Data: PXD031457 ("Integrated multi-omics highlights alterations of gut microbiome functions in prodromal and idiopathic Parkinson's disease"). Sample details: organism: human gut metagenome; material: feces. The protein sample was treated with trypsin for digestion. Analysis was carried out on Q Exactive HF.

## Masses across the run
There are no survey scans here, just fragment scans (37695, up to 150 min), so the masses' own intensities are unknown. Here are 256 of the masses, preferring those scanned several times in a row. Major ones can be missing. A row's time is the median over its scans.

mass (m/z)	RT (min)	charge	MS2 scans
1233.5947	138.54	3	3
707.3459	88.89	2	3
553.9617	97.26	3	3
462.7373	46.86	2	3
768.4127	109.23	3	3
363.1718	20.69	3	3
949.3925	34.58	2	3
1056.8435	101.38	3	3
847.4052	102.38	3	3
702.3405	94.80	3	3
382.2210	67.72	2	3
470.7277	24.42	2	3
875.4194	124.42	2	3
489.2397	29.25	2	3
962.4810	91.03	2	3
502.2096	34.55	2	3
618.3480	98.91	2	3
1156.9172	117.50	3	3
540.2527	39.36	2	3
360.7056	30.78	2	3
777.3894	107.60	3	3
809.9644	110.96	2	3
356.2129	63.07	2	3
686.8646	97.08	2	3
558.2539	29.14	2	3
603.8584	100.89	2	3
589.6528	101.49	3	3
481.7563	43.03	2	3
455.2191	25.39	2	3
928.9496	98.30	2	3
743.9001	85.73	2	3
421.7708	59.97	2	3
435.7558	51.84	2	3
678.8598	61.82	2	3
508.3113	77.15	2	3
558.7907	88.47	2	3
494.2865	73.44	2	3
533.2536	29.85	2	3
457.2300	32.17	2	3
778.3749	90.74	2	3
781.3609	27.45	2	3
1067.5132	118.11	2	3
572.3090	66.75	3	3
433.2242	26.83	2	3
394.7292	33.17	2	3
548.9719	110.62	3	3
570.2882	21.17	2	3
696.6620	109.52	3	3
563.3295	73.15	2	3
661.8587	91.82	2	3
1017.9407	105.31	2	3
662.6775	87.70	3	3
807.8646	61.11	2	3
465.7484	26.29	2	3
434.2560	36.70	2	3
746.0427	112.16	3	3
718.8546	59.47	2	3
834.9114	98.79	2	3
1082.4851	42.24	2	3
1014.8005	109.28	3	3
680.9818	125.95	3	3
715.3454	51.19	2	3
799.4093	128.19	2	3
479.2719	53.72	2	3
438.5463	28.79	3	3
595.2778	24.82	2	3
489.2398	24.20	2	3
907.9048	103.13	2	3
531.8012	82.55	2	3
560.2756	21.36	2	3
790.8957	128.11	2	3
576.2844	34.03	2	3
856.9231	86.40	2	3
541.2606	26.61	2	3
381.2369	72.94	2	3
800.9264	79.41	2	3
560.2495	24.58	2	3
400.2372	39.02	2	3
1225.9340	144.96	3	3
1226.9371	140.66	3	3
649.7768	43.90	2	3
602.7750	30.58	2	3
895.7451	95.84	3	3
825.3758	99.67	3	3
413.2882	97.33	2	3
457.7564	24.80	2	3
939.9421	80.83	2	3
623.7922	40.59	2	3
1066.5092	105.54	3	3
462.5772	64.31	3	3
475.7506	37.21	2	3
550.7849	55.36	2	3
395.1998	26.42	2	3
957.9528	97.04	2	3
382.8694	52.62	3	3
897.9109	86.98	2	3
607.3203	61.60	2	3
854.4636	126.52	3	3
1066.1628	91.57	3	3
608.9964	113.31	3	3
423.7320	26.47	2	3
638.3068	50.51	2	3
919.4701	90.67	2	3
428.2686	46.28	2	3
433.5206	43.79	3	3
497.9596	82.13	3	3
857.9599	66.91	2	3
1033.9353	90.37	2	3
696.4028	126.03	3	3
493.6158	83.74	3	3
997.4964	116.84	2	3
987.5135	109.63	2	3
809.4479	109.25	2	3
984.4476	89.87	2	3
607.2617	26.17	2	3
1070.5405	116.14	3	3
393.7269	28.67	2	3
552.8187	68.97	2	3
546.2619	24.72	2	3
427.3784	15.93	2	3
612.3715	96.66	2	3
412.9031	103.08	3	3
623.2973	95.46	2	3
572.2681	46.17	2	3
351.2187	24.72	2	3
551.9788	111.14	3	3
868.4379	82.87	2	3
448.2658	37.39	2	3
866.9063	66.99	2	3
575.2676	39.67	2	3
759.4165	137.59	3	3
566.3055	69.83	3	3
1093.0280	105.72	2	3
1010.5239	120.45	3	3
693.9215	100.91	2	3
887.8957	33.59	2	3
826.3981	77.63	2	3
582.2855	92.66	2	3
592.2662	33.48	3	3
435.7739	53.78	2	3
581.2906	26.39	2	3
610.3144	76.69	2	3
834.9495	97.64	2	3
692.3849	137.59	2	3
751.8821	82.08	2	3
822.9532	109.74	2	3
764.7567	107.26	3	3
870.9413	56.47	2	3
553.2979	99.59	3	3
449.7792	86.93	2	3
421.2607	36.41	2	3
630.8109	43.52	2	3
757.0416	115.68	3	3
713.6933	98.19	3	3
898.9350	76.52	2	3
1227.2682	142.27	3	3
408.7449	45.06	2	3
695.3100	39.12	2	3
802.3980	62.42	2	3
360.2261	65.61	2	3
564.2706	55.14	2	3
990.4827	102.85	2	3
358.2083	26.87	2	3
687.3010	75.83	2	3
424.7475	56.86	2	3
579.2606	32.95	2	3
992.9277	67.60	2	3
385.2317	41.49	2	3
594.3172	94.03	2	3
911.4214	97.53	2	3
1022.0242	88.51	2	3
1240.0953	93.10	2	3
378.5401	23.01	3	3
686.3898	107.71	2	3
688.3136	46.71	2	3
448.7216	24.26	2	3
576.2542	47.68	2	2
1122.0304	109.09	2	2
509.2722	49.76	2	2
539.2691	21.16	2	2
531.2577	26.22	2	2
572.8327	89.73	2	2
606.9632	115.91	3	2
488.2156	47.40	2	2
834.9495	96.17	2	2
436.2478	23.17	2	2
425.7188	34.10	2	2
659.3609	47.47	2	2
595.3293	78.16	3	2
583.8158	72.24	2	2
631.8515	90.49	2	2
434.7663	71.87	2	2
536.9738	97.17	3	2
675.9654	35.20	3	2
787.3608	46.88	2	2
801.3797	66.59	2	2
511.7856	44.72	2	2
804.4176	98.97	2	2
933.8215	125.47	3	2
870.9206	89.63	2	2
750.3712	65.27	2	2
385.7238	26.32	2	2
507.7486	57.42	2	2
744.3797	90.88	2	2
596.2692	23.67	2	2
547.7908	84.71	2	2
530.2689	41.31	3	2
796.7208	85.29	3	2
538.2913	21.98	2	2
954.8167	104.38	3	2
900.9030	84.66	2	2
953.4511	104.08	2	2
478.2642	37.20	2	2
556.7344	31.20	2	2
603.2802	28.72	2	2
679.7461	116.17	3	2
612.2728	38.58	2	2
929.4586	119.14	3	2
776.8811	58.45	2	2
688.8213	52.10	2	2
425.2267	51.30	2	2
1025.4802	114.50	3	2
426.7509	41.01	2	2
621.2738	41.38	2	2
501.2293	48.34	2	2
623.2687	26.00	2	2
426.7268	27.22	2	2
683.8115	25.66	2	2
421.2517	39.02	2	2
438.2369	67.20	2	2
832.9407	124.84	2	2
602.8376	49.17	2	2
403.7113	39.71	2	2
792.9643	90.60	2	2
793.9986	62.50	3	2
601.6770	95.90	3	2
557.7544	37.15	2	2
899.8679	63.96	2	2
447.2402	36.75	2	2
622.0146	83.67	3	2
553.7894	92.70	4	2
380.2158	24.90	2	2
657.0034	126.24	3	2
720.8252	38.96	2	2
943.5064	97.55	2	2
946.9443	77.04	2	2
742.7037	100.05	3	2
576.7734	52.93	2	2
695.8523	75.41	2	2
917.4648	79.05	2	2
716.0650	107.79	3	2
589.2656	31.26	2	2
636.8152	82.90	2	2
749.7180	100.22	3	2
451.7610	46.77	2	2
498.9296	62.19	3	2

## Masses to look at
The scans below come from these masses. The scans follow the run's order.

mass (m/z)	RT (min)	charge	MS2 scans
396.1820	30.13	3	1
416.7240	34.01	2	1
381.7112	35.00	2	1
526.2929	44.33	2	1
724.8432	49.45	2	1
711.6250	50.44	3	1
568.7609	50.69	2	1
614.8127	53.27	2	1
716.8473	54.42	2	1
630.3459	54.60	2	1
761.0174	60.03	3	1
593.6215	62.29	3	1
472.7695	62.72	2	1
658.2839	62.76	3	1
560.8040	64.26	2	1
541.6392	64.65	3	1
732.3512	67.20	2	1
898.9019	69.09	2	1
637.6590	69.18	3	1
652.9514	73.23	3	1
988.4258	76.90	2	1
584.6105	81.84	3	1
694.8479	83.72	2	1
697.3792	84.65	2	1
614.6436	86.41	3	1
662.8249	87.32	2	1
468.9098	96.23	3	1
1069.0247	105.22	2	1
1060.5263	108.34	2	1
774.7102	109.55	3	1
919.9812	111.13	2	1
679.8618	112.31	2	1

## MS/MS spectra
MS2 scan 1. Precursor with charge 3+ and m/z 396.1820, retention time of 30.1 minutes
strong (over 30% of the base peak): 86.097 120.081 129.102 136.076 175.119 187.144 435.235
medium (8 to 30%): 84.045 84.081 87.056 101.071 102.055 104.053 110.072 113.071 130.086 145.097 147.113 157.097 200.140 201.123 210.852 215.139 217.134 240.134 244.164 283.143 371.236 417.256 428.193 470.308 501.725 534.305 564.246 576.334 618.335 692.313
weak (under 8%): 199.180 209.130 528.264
Sequence: SPFYC[Carbamidomethyl]DNRK (firm)
Fragment annotation:
mz,ion
84.081,imm K-NH3
87.056,imm N
120.081,imm F
129.102,y1-H2O
130.086,y1-NH3
136.076,imm Y
147.113,y1
157.097,a2
209.130,y3²⁺
417.256,y3
428.193,y6²⁺
501.725,y7²⁺
692.313,y5

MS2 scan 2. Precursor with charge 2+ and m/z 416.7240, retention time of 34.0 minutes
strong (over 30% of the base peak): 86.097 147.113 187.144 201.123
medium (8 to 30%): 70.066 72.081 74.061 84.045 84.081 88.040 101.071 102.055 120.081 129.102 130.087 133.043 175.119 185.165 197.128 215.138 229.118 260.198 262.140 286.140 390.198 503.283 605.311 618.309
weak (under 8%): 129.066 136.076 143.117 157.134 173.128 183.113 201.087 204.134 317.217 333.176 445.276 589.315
Sequence: TLDIGADK (firm)
Fragment annotation:
mz,ion
74.061,a1
84.081,imm K-NH3
86.097,imm L/I
88.040,imm D
101.071,GA-CO internal
129.066,GA internal
129.102,y1-H2O
130.087,y1-NH3
147.113,y1
187.144,a2
197.128,b2-H2O
201.123,LD-CO internal
215.138,b2
229.118,LD internal
262.140,y2
286.140,DIG internal
333.176,y3
390.198,y4
503.283,y5
618.309,y6

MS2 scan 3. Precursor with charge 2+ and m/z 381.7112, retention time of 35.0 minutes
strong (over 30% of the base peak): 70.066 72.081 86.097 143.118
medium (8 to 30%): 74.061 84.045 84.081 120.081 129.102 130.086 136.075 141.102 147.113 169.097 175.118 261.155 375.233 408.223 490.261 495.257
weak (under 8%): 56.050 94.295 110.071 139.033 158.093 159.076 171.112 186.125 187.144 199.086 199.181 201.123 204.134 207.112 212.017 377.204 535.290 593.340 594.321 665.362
Sequence: PAVSFGGK (fair); or PAVAYGGK (speculative)
The evidence is split between these peptides.
Fragment annotation under the best match:
mz,ion
70.066,imm P
72.081,imm V
84.081,imm K-NH3
120.081,imm F
129.102,y1-H2O
130.086,y1-NH3
141.102,a2
143.118,AV-CO internal
147.113,y1
169.097,b2
171.112,AV internal
186.125,y2-H2O
204.134,y2
261.155,y3
408.223,y4
495.257,y5
594.321,y6
665.362,y7

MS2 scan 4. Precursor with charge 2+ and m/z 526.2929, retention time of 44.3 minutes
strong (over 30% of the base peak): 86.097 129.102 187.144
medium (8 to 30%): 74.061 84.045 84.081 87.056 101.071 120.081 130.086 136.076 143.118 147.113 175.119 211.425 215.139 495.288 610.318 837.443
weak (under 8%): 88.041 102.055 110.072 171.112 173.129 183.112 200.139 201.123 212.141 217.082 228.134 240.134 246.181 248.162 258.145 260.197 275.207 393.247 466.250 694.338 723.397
Sequence: TLNLDGYKK (firm)
Fragment annotation:
mz,ion
74.061,a1
84.081,imm K-NH3
86.097,imm L/I
87.056,imm N
129.102,y1-H2O
130.086,y1-NH3
136.076,imm Y
147.113,y1
187.144,a2
200.139,LN-CO internal
215.139,b2
228.134,LN internal
275.207,y2
495.288,y4
610.318,y5
723.397,y6
837.443,y7

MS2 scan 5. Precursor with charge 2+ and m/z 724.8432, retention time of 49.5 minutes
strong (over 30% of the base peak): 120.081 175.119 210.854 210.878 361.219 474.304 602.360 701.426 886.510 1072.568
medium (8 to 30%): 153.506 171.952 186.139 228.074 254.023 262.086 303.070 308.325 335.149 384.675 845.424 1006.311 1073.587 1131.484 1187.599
Sequence: M[Oxidation]NDGEGQVQLSVR (firm)
Fragment annotation:
mz,ion
175.119,y1
262.086,b2
361.219,y3
474.304,y4
602.360,y5
701.426,y6
886.510,y8
1072.568,y10
1187.599,y11

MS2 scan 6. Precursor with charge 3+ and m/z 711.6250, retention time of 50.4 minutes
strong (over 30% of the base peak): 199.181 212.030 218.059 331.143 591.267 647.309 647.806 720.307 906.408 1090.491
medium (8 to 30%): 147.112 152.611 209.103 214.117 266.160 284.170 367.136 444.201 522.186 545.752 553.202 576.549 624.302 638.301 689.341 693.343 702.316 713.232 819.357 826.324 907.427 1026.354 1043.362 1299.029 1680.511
Sequence: C[Carbamidomethyl]GIC[Carbamidomethyl]GEHGGDPSSVEFC[Carbamidomethyl]HK (firm)
Fragment annotation:
mz,ion
147.112,y1
218.059,b2
266.160,y2-H2O
284.170,y2
331.143,b3
367.136,HGGD internal
444.201,y3
522.186,b10²⁺
545.752,y9²⁺
591.267,y4
720.307,y5
906.408,y7
1043.362,b10
1090.491,y9

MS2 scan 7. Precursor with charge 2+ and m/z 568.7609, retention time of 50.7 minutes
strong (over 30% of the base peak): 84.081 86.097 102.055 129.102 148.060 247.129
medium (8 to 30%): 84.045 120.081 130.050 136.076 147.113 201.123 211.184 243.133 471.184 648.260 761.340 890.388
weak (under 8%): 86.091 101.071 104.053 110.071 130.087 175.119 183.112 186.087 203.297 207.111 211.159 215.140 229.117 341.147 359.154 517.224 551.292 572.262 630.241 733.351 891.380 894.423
Sequence: KDDASMIEVE (firm)
Fragment annotation:
mz,ion
84.045,imm E-H2O
84.081,imm K-NH3
86.097,imm L/I
102.055,imm E
104.053,imm M
130.050,y1-H2O
148.060,y1
215.140,IE-CO internal
229.117,y2-H2O
243.133,IE internal
247.129,y2
341.147,b3-H2O
359.154,b3
517.224,b5
648.260,b6
733.351,a7
761.340,b7
890.388,b8

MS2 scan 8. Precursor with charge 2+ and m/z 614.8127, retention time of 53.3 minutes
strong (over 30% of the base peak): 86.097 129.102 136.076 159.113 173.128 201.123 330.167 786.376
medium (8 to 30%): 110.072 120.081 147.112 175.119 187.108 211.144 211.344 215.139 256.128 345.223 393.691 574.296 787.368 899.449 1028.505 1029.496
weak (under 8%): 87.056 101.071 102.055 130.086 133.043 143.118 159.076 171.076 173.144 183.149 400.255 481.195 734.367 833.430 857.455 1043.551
Sequence: TVELPDNDAVR (good)
Fragment annotation:
mz,ion
86.097,imm L/I
87.056,imm N
102.055,imm E
173.128,a2
175.119,y1
183.149,LP-CO internal
201.123,b2
211.144,LP internal
330.167,b3
345.223,y3
393.691,y7²⁺
574.296,y5
786.376,y7
899.449,y8
1028.505,y9

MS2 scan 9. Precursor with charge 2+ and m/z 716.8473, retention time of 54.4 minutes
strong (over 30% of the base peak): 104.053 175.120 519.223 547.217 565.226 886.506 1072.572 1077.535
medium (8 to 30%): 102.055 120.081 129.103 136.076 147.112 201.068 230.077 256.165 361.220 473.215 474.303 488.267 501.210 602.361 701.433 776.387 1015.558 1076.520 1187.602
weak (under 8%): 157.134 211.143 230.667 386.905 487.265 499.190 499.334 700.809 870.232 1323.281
Compared with scan 5, this peptide measures about 15.99 Da lighter. Shared peaks include scan 5's y1, y3, y4, y5, y6, y8, y10 and y11.
Sequence: MNDGEGQVQLSVR (firm)
Fragment annotation:
mz,ion
102.055,imm E
104.053,imm M
175.120,y1
361.220,y3
474.303,y4
602.361,y5
701.433,y6
886.506,y8
1015.558,y9
1072.572,y10
1187.602,y11

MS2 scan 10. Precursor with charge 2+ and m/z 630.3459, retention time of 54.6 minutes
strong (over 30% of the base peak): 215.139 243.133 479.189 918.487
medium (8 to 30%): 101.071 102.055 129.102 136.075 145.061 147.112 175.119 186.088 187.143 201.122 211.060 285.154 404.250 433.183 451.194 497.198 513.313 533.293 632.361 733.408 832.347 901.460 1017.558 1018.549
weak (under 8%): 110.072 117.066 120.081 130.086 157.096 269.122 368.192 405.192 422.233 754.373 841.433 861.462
Sequence: LEVGQTVEGTVK (firm)
Fragment annotation:
mz,ion
101.071,imm Q
102.055,imm E
129.102,y1-H2O
130.086,y1-NH3
147.112,y1
157.096,VG internal
186.088,GQ internal
201.122,TV internal
215.139,a2
243.133,b2
285.154,VGQ internal
404.250,y4
422.233,y8-H2O²⁺
533.293,y5
632.361,y6
733.408,y7
861.462,y8
901.460,y9-NH3
918.487,y9
1017.558,y10

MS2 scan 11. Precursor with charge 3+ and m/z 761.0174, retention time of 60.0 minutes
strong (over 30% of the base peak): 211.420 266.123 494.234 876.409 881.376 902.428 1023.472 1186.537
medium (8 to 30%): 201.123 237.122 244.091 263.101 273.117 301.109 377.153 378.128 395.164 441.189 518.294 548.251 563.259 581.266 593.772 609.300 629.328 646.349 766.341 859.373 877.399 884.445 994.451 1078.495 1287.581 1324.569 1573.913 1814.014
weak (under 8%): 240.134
Sequence: HQEVSGQDLTYFDDQKNEK (firm)
Fragment annotation:
mz,ion
244.091,QD internal
263.101,FD internal
266.123,b2
273.117,SGQ internal
377.153,b3-H2O
378.128,FDD internal
395.164,b3
441.189,b8²⁺
494.234,b4
518.294,y4
548.251,b10²⁺
563.259,b5-H2O
581.266,b5
593.772,y9²⁺
629.328,y5-NH3
646.349,y5
766.341,b7
859.373,y7-NH3
876.409,y7
881.376,b8
994.451,b9
1023.472,y8
1078.495,b10-NH3
1186.537,y9
1287.581,y10

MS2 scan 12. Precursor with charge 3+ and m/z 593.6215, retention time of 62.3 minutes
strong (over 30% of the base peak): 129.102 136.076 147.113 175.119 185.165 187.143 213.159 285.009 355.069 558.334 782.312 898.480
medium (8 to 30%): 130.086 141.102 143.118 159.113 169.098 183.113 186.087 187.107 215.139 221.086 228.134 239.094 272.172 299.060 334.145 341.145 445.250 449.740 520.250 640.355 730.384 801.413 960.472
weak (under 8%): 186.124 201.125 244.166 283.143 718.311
Sequence: unassigned

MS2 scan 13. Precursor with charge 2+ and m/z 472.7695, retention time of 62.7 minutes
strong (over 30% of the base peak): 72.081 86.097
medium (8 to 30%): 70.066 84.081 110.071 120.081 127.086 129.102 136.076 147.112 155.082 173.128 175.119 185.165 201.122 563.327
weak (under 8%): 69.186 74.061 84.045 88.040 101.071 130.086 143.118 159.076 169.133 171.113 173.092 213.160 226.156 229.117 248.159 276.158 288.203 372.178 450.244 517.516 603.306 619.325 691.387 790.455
Sequence: GPVQLGFAR (firm)
Fragment annotation:
mz,ion
70.066,imm P
72.081,imm V
84.045,imm Q-NH3
86.097,imm L/I
101.071,imm Q
120.081,imm F
127.086,a2
143.118,LG-CO internal
155.082,b2
171.113,LG internal
175.119,y1
226.156,a3
450.244,y4
563.327,y5
691.387,y6
790.455,y7

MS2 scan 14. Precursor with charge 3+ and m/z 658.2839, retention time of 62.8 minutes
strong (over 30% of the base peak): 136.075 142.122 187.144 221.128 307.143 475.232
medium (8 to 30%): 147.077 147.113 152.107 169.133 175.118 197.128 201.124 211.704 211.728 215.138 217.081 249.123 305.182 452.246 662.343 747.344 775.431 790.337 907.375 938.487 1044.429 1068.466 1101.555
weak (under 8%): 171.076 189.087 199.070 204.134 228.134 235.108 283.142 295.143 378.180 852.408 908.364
Sequence: LTDTFM[Oxidation]GFHC[Carbamidomethyl]GNTPAC[Carbamidomethyl]K (firm)
Fragment annotation:
mz,ion
147.113,y1
187.144,a2
197.128,b2-H2O
215.138,b2
307.143,y2
378.180,y3
475.232,y4
747.344,y7
907.375,y8
1044.429,y9

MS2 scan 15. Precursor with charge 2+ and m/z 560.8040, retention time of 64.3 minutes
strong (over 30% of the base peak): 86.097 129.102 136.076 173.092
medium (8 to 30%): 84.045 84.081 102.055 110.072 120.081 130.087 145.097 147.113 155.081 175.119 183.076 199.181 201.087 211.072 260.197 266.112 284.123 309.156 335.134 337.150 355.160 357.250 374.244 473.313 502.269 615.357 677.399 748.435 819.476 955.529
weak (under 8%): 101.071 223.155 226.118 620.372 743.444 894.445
Sequence: EATAAGFVNLK (firm)
Fragment annotation:
mz,ion
84.045,imm E-H2O
84.081,imm K-NH3
86.097,imm L/I
102.055,a1
120.081,imm F
129.102,y1-H2O
130.087,y1-NH3
147.113,y1
173.092,a2
183.076,b2-H2O
201.087,b2
260.197,y2
284.123,b3-H2O
355.160,b4-H2O
374.244,y3
473.313,y4
620.372,y5
677.399,y6
748.435,y7
819.476,y8

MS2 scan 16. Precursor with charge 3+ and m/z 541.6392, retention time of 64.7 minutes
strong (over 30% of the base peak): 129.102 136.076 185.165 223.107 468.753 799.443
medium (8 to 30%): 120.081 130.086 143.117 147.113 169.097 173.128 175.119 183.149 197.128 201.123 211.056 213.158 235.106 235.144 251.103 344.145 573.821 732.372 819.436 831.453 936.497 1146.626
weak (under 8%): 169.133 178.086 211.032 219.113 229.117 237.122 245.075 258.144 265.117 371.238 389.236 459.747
Sequence: IVYTPLHGTGNVPVR (good)
Fragment annotation:
mz,ion
136.076,imm Y
175.119,y1
185.165,a2
213.158,b2
371.238,y3
459.747,y9-H2O²⁺
468.753,y9²⁺
573.821,y11²⁺
799.443,y8
936.497,y9
1146.626,y11

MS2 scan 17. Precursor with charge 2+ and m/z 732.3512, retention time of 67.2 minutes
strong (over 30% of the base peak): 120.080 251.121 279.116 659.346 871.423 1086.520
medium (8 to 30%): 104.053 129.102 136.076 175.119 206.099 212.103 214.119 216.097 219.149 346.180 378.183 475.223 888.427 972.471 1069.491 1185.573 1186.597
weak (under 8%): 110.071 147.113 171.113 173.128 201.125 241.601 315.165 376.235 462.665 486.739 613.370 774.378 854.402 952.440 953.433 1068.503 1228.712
Sequence: MFVNTPDAIEGNR (firm)
Fragment annotation:
mz,ion
104.053,imm M
120.080,imm F
175.119,y1
214.119,VN internal
216.097,NT internal
251.121,a2
279.116,b2
315.165,VNT internal
346.180,y3
378.183,b3
475.223,y4
486.739,y9²⁺
659.346,y6
774.378,y7
854.402,y8-NH3
871.423,y8
972.471,y9
1068.503,y10-H2O
1069.491,y10-NH3
1086.520,y10
1185.573,y11

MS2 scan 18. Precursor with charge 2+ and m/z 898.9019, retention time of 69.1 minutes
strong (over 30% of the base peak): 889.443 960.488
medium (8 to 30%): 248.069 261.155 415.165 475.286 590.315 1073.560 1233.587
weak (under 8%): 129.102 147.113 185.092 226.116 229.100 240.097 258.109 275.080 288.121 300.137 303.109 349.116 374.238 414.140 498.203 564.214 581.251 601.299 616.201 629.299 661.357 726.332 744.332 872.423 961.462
Sequence: SC[Carbamidomethyl]TTNC[Carbamidomethyl]LAPMADTLNK (firm)
Fragment annotation:
mz,ion
129.102,y1-H2O
147.113,y1
229.100,PM internal
248.069,b2
261.155,y2
275.080,NC[Carbamidomethyl] internal
300.137,APM internal
349.116,b3
374.238,y3
415.165,PMAD internal
475.286,y4
564.214,b5
590.315,y5
629.299,PMADTL internal
661.357,y6
872.423,y8-NH3
889.443,y8
960.488,y9
1073.560,y10
1233.587,y11

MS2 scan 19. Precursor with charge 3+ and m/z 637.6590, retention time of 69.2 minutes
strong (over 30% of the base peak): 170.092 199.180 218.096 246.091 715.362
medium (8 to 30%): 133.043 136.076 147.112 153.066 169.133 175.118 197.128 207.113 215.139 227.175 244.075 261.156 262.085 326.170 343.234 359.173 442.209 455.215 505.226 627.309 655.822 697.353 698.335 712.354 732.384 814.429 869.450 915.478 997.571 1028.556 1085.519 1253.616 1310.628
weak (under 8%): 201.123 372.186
Sequence: IIC[Carbamidomethyl]TIGPASEHEDVLTR (firm)
Fragment annotation:
mz,ion
133.043,imm C(cam)
175.118,y1
199.180,a2
227.175,b2
627.309,y11²⁺
655.822,y12²⁺
712.354,y13²⁺
715.362,y6-NH3
732.384,y6
869.450,y7
1085.519,y9
1253.616,y11
1310.628,y12

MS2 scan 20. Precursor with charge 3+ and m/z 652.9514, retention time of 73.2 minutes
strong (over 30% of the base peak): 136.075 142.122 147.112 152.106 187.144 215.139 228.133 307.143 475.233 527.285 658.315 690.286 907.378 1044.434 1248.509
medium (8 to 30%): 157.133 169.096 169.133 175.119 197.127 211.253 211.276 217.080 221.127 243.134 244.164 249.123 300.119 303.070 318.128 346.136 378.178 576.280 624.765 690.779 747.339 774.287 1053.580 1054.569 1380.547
Relative to scan 14, this peptide measures about 16.00 Da lighter. Recurring here: that scan's b2, y1, y2, y3, y4, y7, y8 and y9.
Sequence: LTDTFMGFHC[Carbamidomethyl]GNTPAC[Carbamidomethyl]K (firm)
Fragment annotation:
mz,ion
147.112,y1
169.096,PA internal
187.144,a2
197.127,b2-H2O
215.139,b2
217.080,TD internal
221.127,TF-CO internal
249.123,TF internal
300.119,TDT-H2O internal
307.143,y2
318.128,TDT internal
378.178,y3
475.233,y4
576.280,y5
624.765,y11²⁺
690.286,y12²⁺
747.339,y7
907.378,y8
1044.434,y9

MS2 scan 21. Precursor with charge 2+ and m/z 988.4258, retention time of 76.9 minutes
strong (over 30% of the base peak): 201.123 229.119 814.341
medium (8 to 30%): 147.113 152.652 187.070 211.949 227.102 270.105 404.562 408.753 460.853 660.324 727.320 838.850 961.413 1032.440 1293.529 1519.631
Sequence: VEIDPETC[Carbamidomethyl]AFSC[Carbamidomethyl]YQEK (firm)
Fragment annotation:
mz,ion
147.113,y1
201.123,a2
227.102,PE internal
229.119,b2
814.341,y6
961.413,y7
1032.440,y8
1293.529,y10
1519.631,y12

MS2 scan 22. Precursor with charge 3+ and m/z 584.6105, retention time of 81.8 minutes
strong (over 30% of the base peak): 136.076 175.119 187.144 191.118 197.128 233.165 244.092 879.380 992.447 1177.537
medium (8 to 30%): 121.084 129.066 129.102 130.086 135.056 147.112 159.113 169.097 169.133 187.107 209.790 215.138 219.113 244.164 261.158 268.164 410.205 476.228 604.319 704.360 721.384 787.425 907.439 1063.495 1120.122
Sequence: FADQINALC[Carbamidomethyl]DKWDR (firm)
Fragment annotation:
mz,ion
175.119,y1
191.118,a2
219.113,b2
476.228,y3
604.319,y4
879.380,y6
992.447,y7
1063.495,y8
1177.537,y9

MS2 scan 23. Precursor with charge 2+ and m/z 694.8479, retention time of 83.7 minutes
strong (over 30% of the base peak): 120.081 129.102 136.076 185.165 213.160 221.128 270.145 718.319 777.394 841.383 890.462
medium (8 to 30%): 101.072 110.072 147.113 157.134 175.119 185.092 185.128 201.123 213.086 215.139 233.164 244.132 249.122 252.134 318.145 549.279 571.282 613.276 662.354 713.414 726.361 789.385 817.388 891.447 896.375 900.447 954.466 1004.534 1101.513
Sequence: VSTFIDIYM[Oxidation]QR (firm)
Fragment annotation:
mz,ion
101.072,imm Q
120.081,imm F
136.076,imm Y
175.119,y1
270.145,b3-H2O
549.279,y4-CH4SO
613.276,y4
726.361,y5
777.394,y6-CH4SO
841.383,y6
954.466,y7

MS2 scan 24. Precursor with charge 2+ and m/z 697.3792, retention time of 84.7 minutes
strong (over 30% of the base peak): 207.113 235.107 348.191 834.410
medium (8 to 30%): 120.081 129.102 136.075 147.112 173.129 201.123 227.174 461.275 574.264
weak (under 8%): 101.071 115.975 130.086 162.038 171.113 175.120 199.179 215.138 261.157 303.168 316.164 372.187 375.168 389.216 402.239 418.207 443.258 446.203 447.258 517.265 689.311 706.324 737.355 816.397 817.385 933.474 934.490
Sequence: AYILVPGYGAQGGK (good); or SFILVPGYGAQGGK (speculative)
The evidence is split between these peptides.
Fragment annotation under the best match:
mz,ion
101.071,imm Q
129.102,y1-H2O
130.086,y1-NH3
136.075,imm Y
147.112,y1
199.179,IL-CO internal
207.113,a2
227.174,IL internal
235.107,b2
261.157,y3
348.191,b3
372.187,y4-NH3
375.168,PGYG internal
389.216,y4
443.258,b4-H2O
446.203,PGYGA internal
461.275,b4
517.265,y6
574.264,PGYGAQ internal
737.355,y8
817.385,y9-NH3
834.410,y9
933.474,y10
934.490,b9

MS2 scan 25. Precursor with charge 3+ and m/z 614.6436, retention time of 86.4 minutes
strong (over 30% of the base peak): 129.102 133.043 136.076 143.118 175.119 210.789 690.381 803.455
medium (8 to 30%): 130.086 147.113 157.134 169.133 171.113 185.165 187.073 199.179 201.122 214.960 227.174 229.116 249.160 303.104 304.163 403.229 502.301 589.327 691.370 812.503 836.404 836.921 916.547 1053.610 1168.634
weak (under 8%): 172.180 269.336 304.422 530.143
Sequence: GIC[Carbamidomethyl]GTNADHLLTSVVER (firm)
Fragment annotation:
mz,ion
133.043,imm C(cam)
143.118,a2
171.113,b2
175.119,y1
187.073,AD internal
199.179,LL-CO internal
201.122,VE-CO internal
227.174,LL internal
229.116,VE internal
304.163,y2
403.229,y3
502.301,y4
589.327,y5
690.381,y6
803.455,y7
836.404,y15²⁺
916.547,y8
1053.610,y9
1168.634,y10

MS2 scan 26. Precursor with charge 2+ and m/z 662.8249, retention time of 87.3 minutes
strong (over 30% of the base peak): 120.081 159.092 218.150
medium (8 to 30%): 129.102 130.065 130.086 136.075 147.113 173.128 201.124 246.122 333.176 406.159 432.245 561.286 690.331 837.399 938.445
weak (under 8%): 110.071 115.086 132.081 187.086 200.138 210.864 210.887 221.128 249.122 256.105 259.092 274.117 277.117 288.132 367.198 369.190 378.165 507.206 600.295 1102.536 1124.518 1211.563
Sequence: none found

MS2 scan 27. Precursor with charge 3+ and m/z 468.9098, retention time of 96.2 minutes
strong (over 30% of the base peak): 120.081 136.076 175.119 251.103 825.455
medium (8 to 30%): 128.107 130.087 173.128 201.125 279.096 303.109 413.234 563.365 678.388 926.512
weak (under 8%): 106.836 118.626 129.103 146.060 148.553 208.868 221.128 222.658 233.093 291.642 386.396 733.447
Sequence: DYVTTFDFLKR (firm)
Fragment annotation:
mz,ion
120.081,imm F
136.076,imm Y
173.128,VT-CO internal
175.119,y1
201.125,VT internal
251.103,a2
279.096,b2
413.234,y6²⁺
563.365,y4
678.388,y5
825.455,y6
926.512,y7

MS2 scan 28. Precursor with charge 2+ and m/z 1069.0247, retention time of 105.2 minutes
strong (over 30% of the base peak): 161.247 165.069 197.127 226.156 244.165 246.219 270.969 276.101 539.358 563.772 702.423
Sequence: M[Oxidation]QEEGIYVTGFYYPVVPK picked at isotope +1 (tentative)
Fragment annotation:
mz,ion
197.127,PV internal
226.156,y2-H2O
244.165,y2
276.101,b2
539.358,y5
702.423,y6

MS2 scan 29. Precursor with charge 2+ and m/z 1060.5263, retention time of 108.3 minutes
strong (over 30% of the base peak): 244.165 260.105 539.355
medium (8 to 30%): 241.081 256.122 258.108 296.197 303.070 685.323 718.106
Sequence: MQEEGIYVTGFYYPVVPK (tentative)
Fragment annotation:
mz,ion
244.165,y2
258.108,QE internal
260.105,b2
296.197,PVV internal
539.355,y5

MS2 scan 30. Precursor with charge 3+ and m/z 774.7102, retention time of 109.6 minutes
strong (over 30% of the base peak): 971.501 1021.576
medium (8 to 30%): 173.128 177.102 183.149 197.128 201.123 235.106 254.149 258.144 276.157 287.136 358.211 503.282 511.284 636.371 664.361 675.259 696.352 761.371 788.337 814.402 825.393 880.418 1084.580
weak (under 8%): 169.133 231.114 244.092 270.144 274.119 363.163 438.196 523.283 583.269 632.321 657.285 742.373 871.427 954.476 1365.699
Sequence: AGFSSIMFDGSHLPIEENIEK picked at isotope +1 (good)
Fragment annotation:
mz,ion
258.144,y2-H2O
276.157,y2
363.163,b4
503.282,y4
583.269,PIEEN internal
632.321,y5
696.352,PIEENI internal
761.371,y6
814.402,y14²⁺
954.476,y8-NH3
971.501,y8
1084.580,y9
1365.699,y12

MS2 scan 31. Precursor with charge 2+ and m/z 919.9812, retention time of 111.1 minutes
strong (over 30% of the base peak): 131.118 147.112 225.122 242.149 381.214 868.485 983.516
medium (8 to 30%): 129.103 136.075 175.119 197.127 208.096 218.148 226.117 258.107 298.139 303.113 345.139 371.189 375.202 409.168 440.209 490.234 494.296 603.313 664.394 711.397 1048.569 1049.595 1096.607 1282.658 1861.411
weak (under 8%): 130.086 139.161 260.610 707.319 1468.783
Sequence: LQESVDALDGFGLIYAK (firm)
Fragment annotation:
mz,ion
129.103,y1-H2O
130.086,y1-NH3
136.075,imm Y
147.112,y1
218.148,y2
225.122,b2-NH3
242.149,b2
258.107,QE internal
345.139,QES internal
371.189,b3
375.202,GFGL internal
381.214,y3
440.209,b4-H2O
494.296,y4
664.394,y6
868.485,y8
983.516,y9
1096.607,y10
1282.658,y12
1468.783,y14

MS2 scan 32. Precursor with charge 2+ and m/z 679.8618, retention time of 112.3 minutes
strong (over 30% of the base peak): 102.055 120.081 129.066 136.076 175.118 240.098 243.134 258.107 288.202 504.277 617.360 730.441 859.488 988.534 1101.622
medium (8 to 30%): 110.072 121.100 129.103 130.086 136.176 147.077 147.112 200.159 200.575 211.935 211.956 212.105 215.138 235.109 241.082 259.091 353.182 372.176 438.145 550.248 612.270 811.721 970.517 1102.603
Sequence: EQLEELLSELR (firm)
Fragment annotation:
mz,ion
102.055,a1
175.118,y1
215.138,LE-CO internal
240.098,b2-H2O
241.082,b2-NH3
243.134,LE internal
258.107,b2
259.091,EE internal
288.202,y2
353.182,b3-H2O
372.176,LEE internal
504.277,y4
617.360,y5
730.441,y6
859.488,y7
970.517,y8-H2O
988.534,y8
1101.622,y9

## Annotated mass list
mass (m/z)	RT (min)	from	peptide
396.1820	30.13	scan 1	SPFYC[Carbamidomethyl]DNRK
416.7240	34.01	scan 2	TLDIGADK
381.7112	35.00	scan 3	PAVSFGGK (uncertain)
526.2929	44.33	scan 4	TLNLDGYKK
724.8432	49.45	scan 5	M[Oxidation]NDGEGQVQLSVR
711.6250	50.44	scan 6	C[Carbamidomethyl]GIC[Carbamidomethyl]GEHGGDPSSVEFC[Carbamidomethyl]HK
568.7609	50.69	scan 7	KDDASMIEVE
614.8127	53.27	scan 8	TVELPDNDAVR
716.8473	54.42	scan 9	MNDGEGQVQLSVR
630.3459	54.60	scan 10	LEVGQTVEGTVK
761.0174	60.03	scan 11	HQEVSGQDLTYFDDQKNEK
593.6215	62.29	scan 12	not assigned
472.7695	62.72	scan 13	GPVQLGFAR
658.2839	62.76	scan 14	LTDTFM[Oxidation]GFHC[Carbamidomethyl]GNTPAC[Carbamidomethyl]K
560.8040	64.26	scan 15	EATAAGFVNLK
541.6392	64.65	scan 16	IVYTPLHGTGNVPVR
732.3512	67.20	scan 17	MFVNTPDAIEGNR
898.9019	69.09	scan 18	SC[Carbamidomethyl]TTNC[Carbamidomethyl]LAPMADTLNK
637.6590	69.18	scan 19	IIC[Carbamidomethyl]TIGPASEHEDVLTR
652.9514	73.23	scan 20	LTDTFMGFHC[Carbamidomethyl]GNTPAC[Carbamidomethyl]K
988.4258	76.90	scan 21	VEIDPETC[Carbamidomethyl]AFSC[Carbamidomethyl]YQEK
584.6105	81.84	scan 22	FADQINALC[Carbamidomethyl]DKWDR
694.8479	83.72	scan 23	VSTFIDIYM[Oxidation]QR
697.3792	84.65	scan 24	AYILVPGYGAQGGK
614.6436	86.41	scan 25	GIC[Carbamidomethyl]GTNADHLLTSVVER
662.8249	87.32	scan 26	not assigned
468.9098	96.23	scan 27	DYVTTFDFLKR
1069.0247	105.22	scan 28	M[Oxidation]QEEGIYVTGFYYPVVPK picked at isotope +1 (uncertain)
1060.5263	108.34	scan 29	MQEEGIYVTGFYYPVVPK (uncertain)
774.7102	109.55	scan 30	AGFSSIMFDGSHLPIEENIEK picked at isotope +1
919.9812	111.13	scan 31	LQESVDALDGFGLIYAK
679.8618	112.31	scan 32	EQLEELLSELR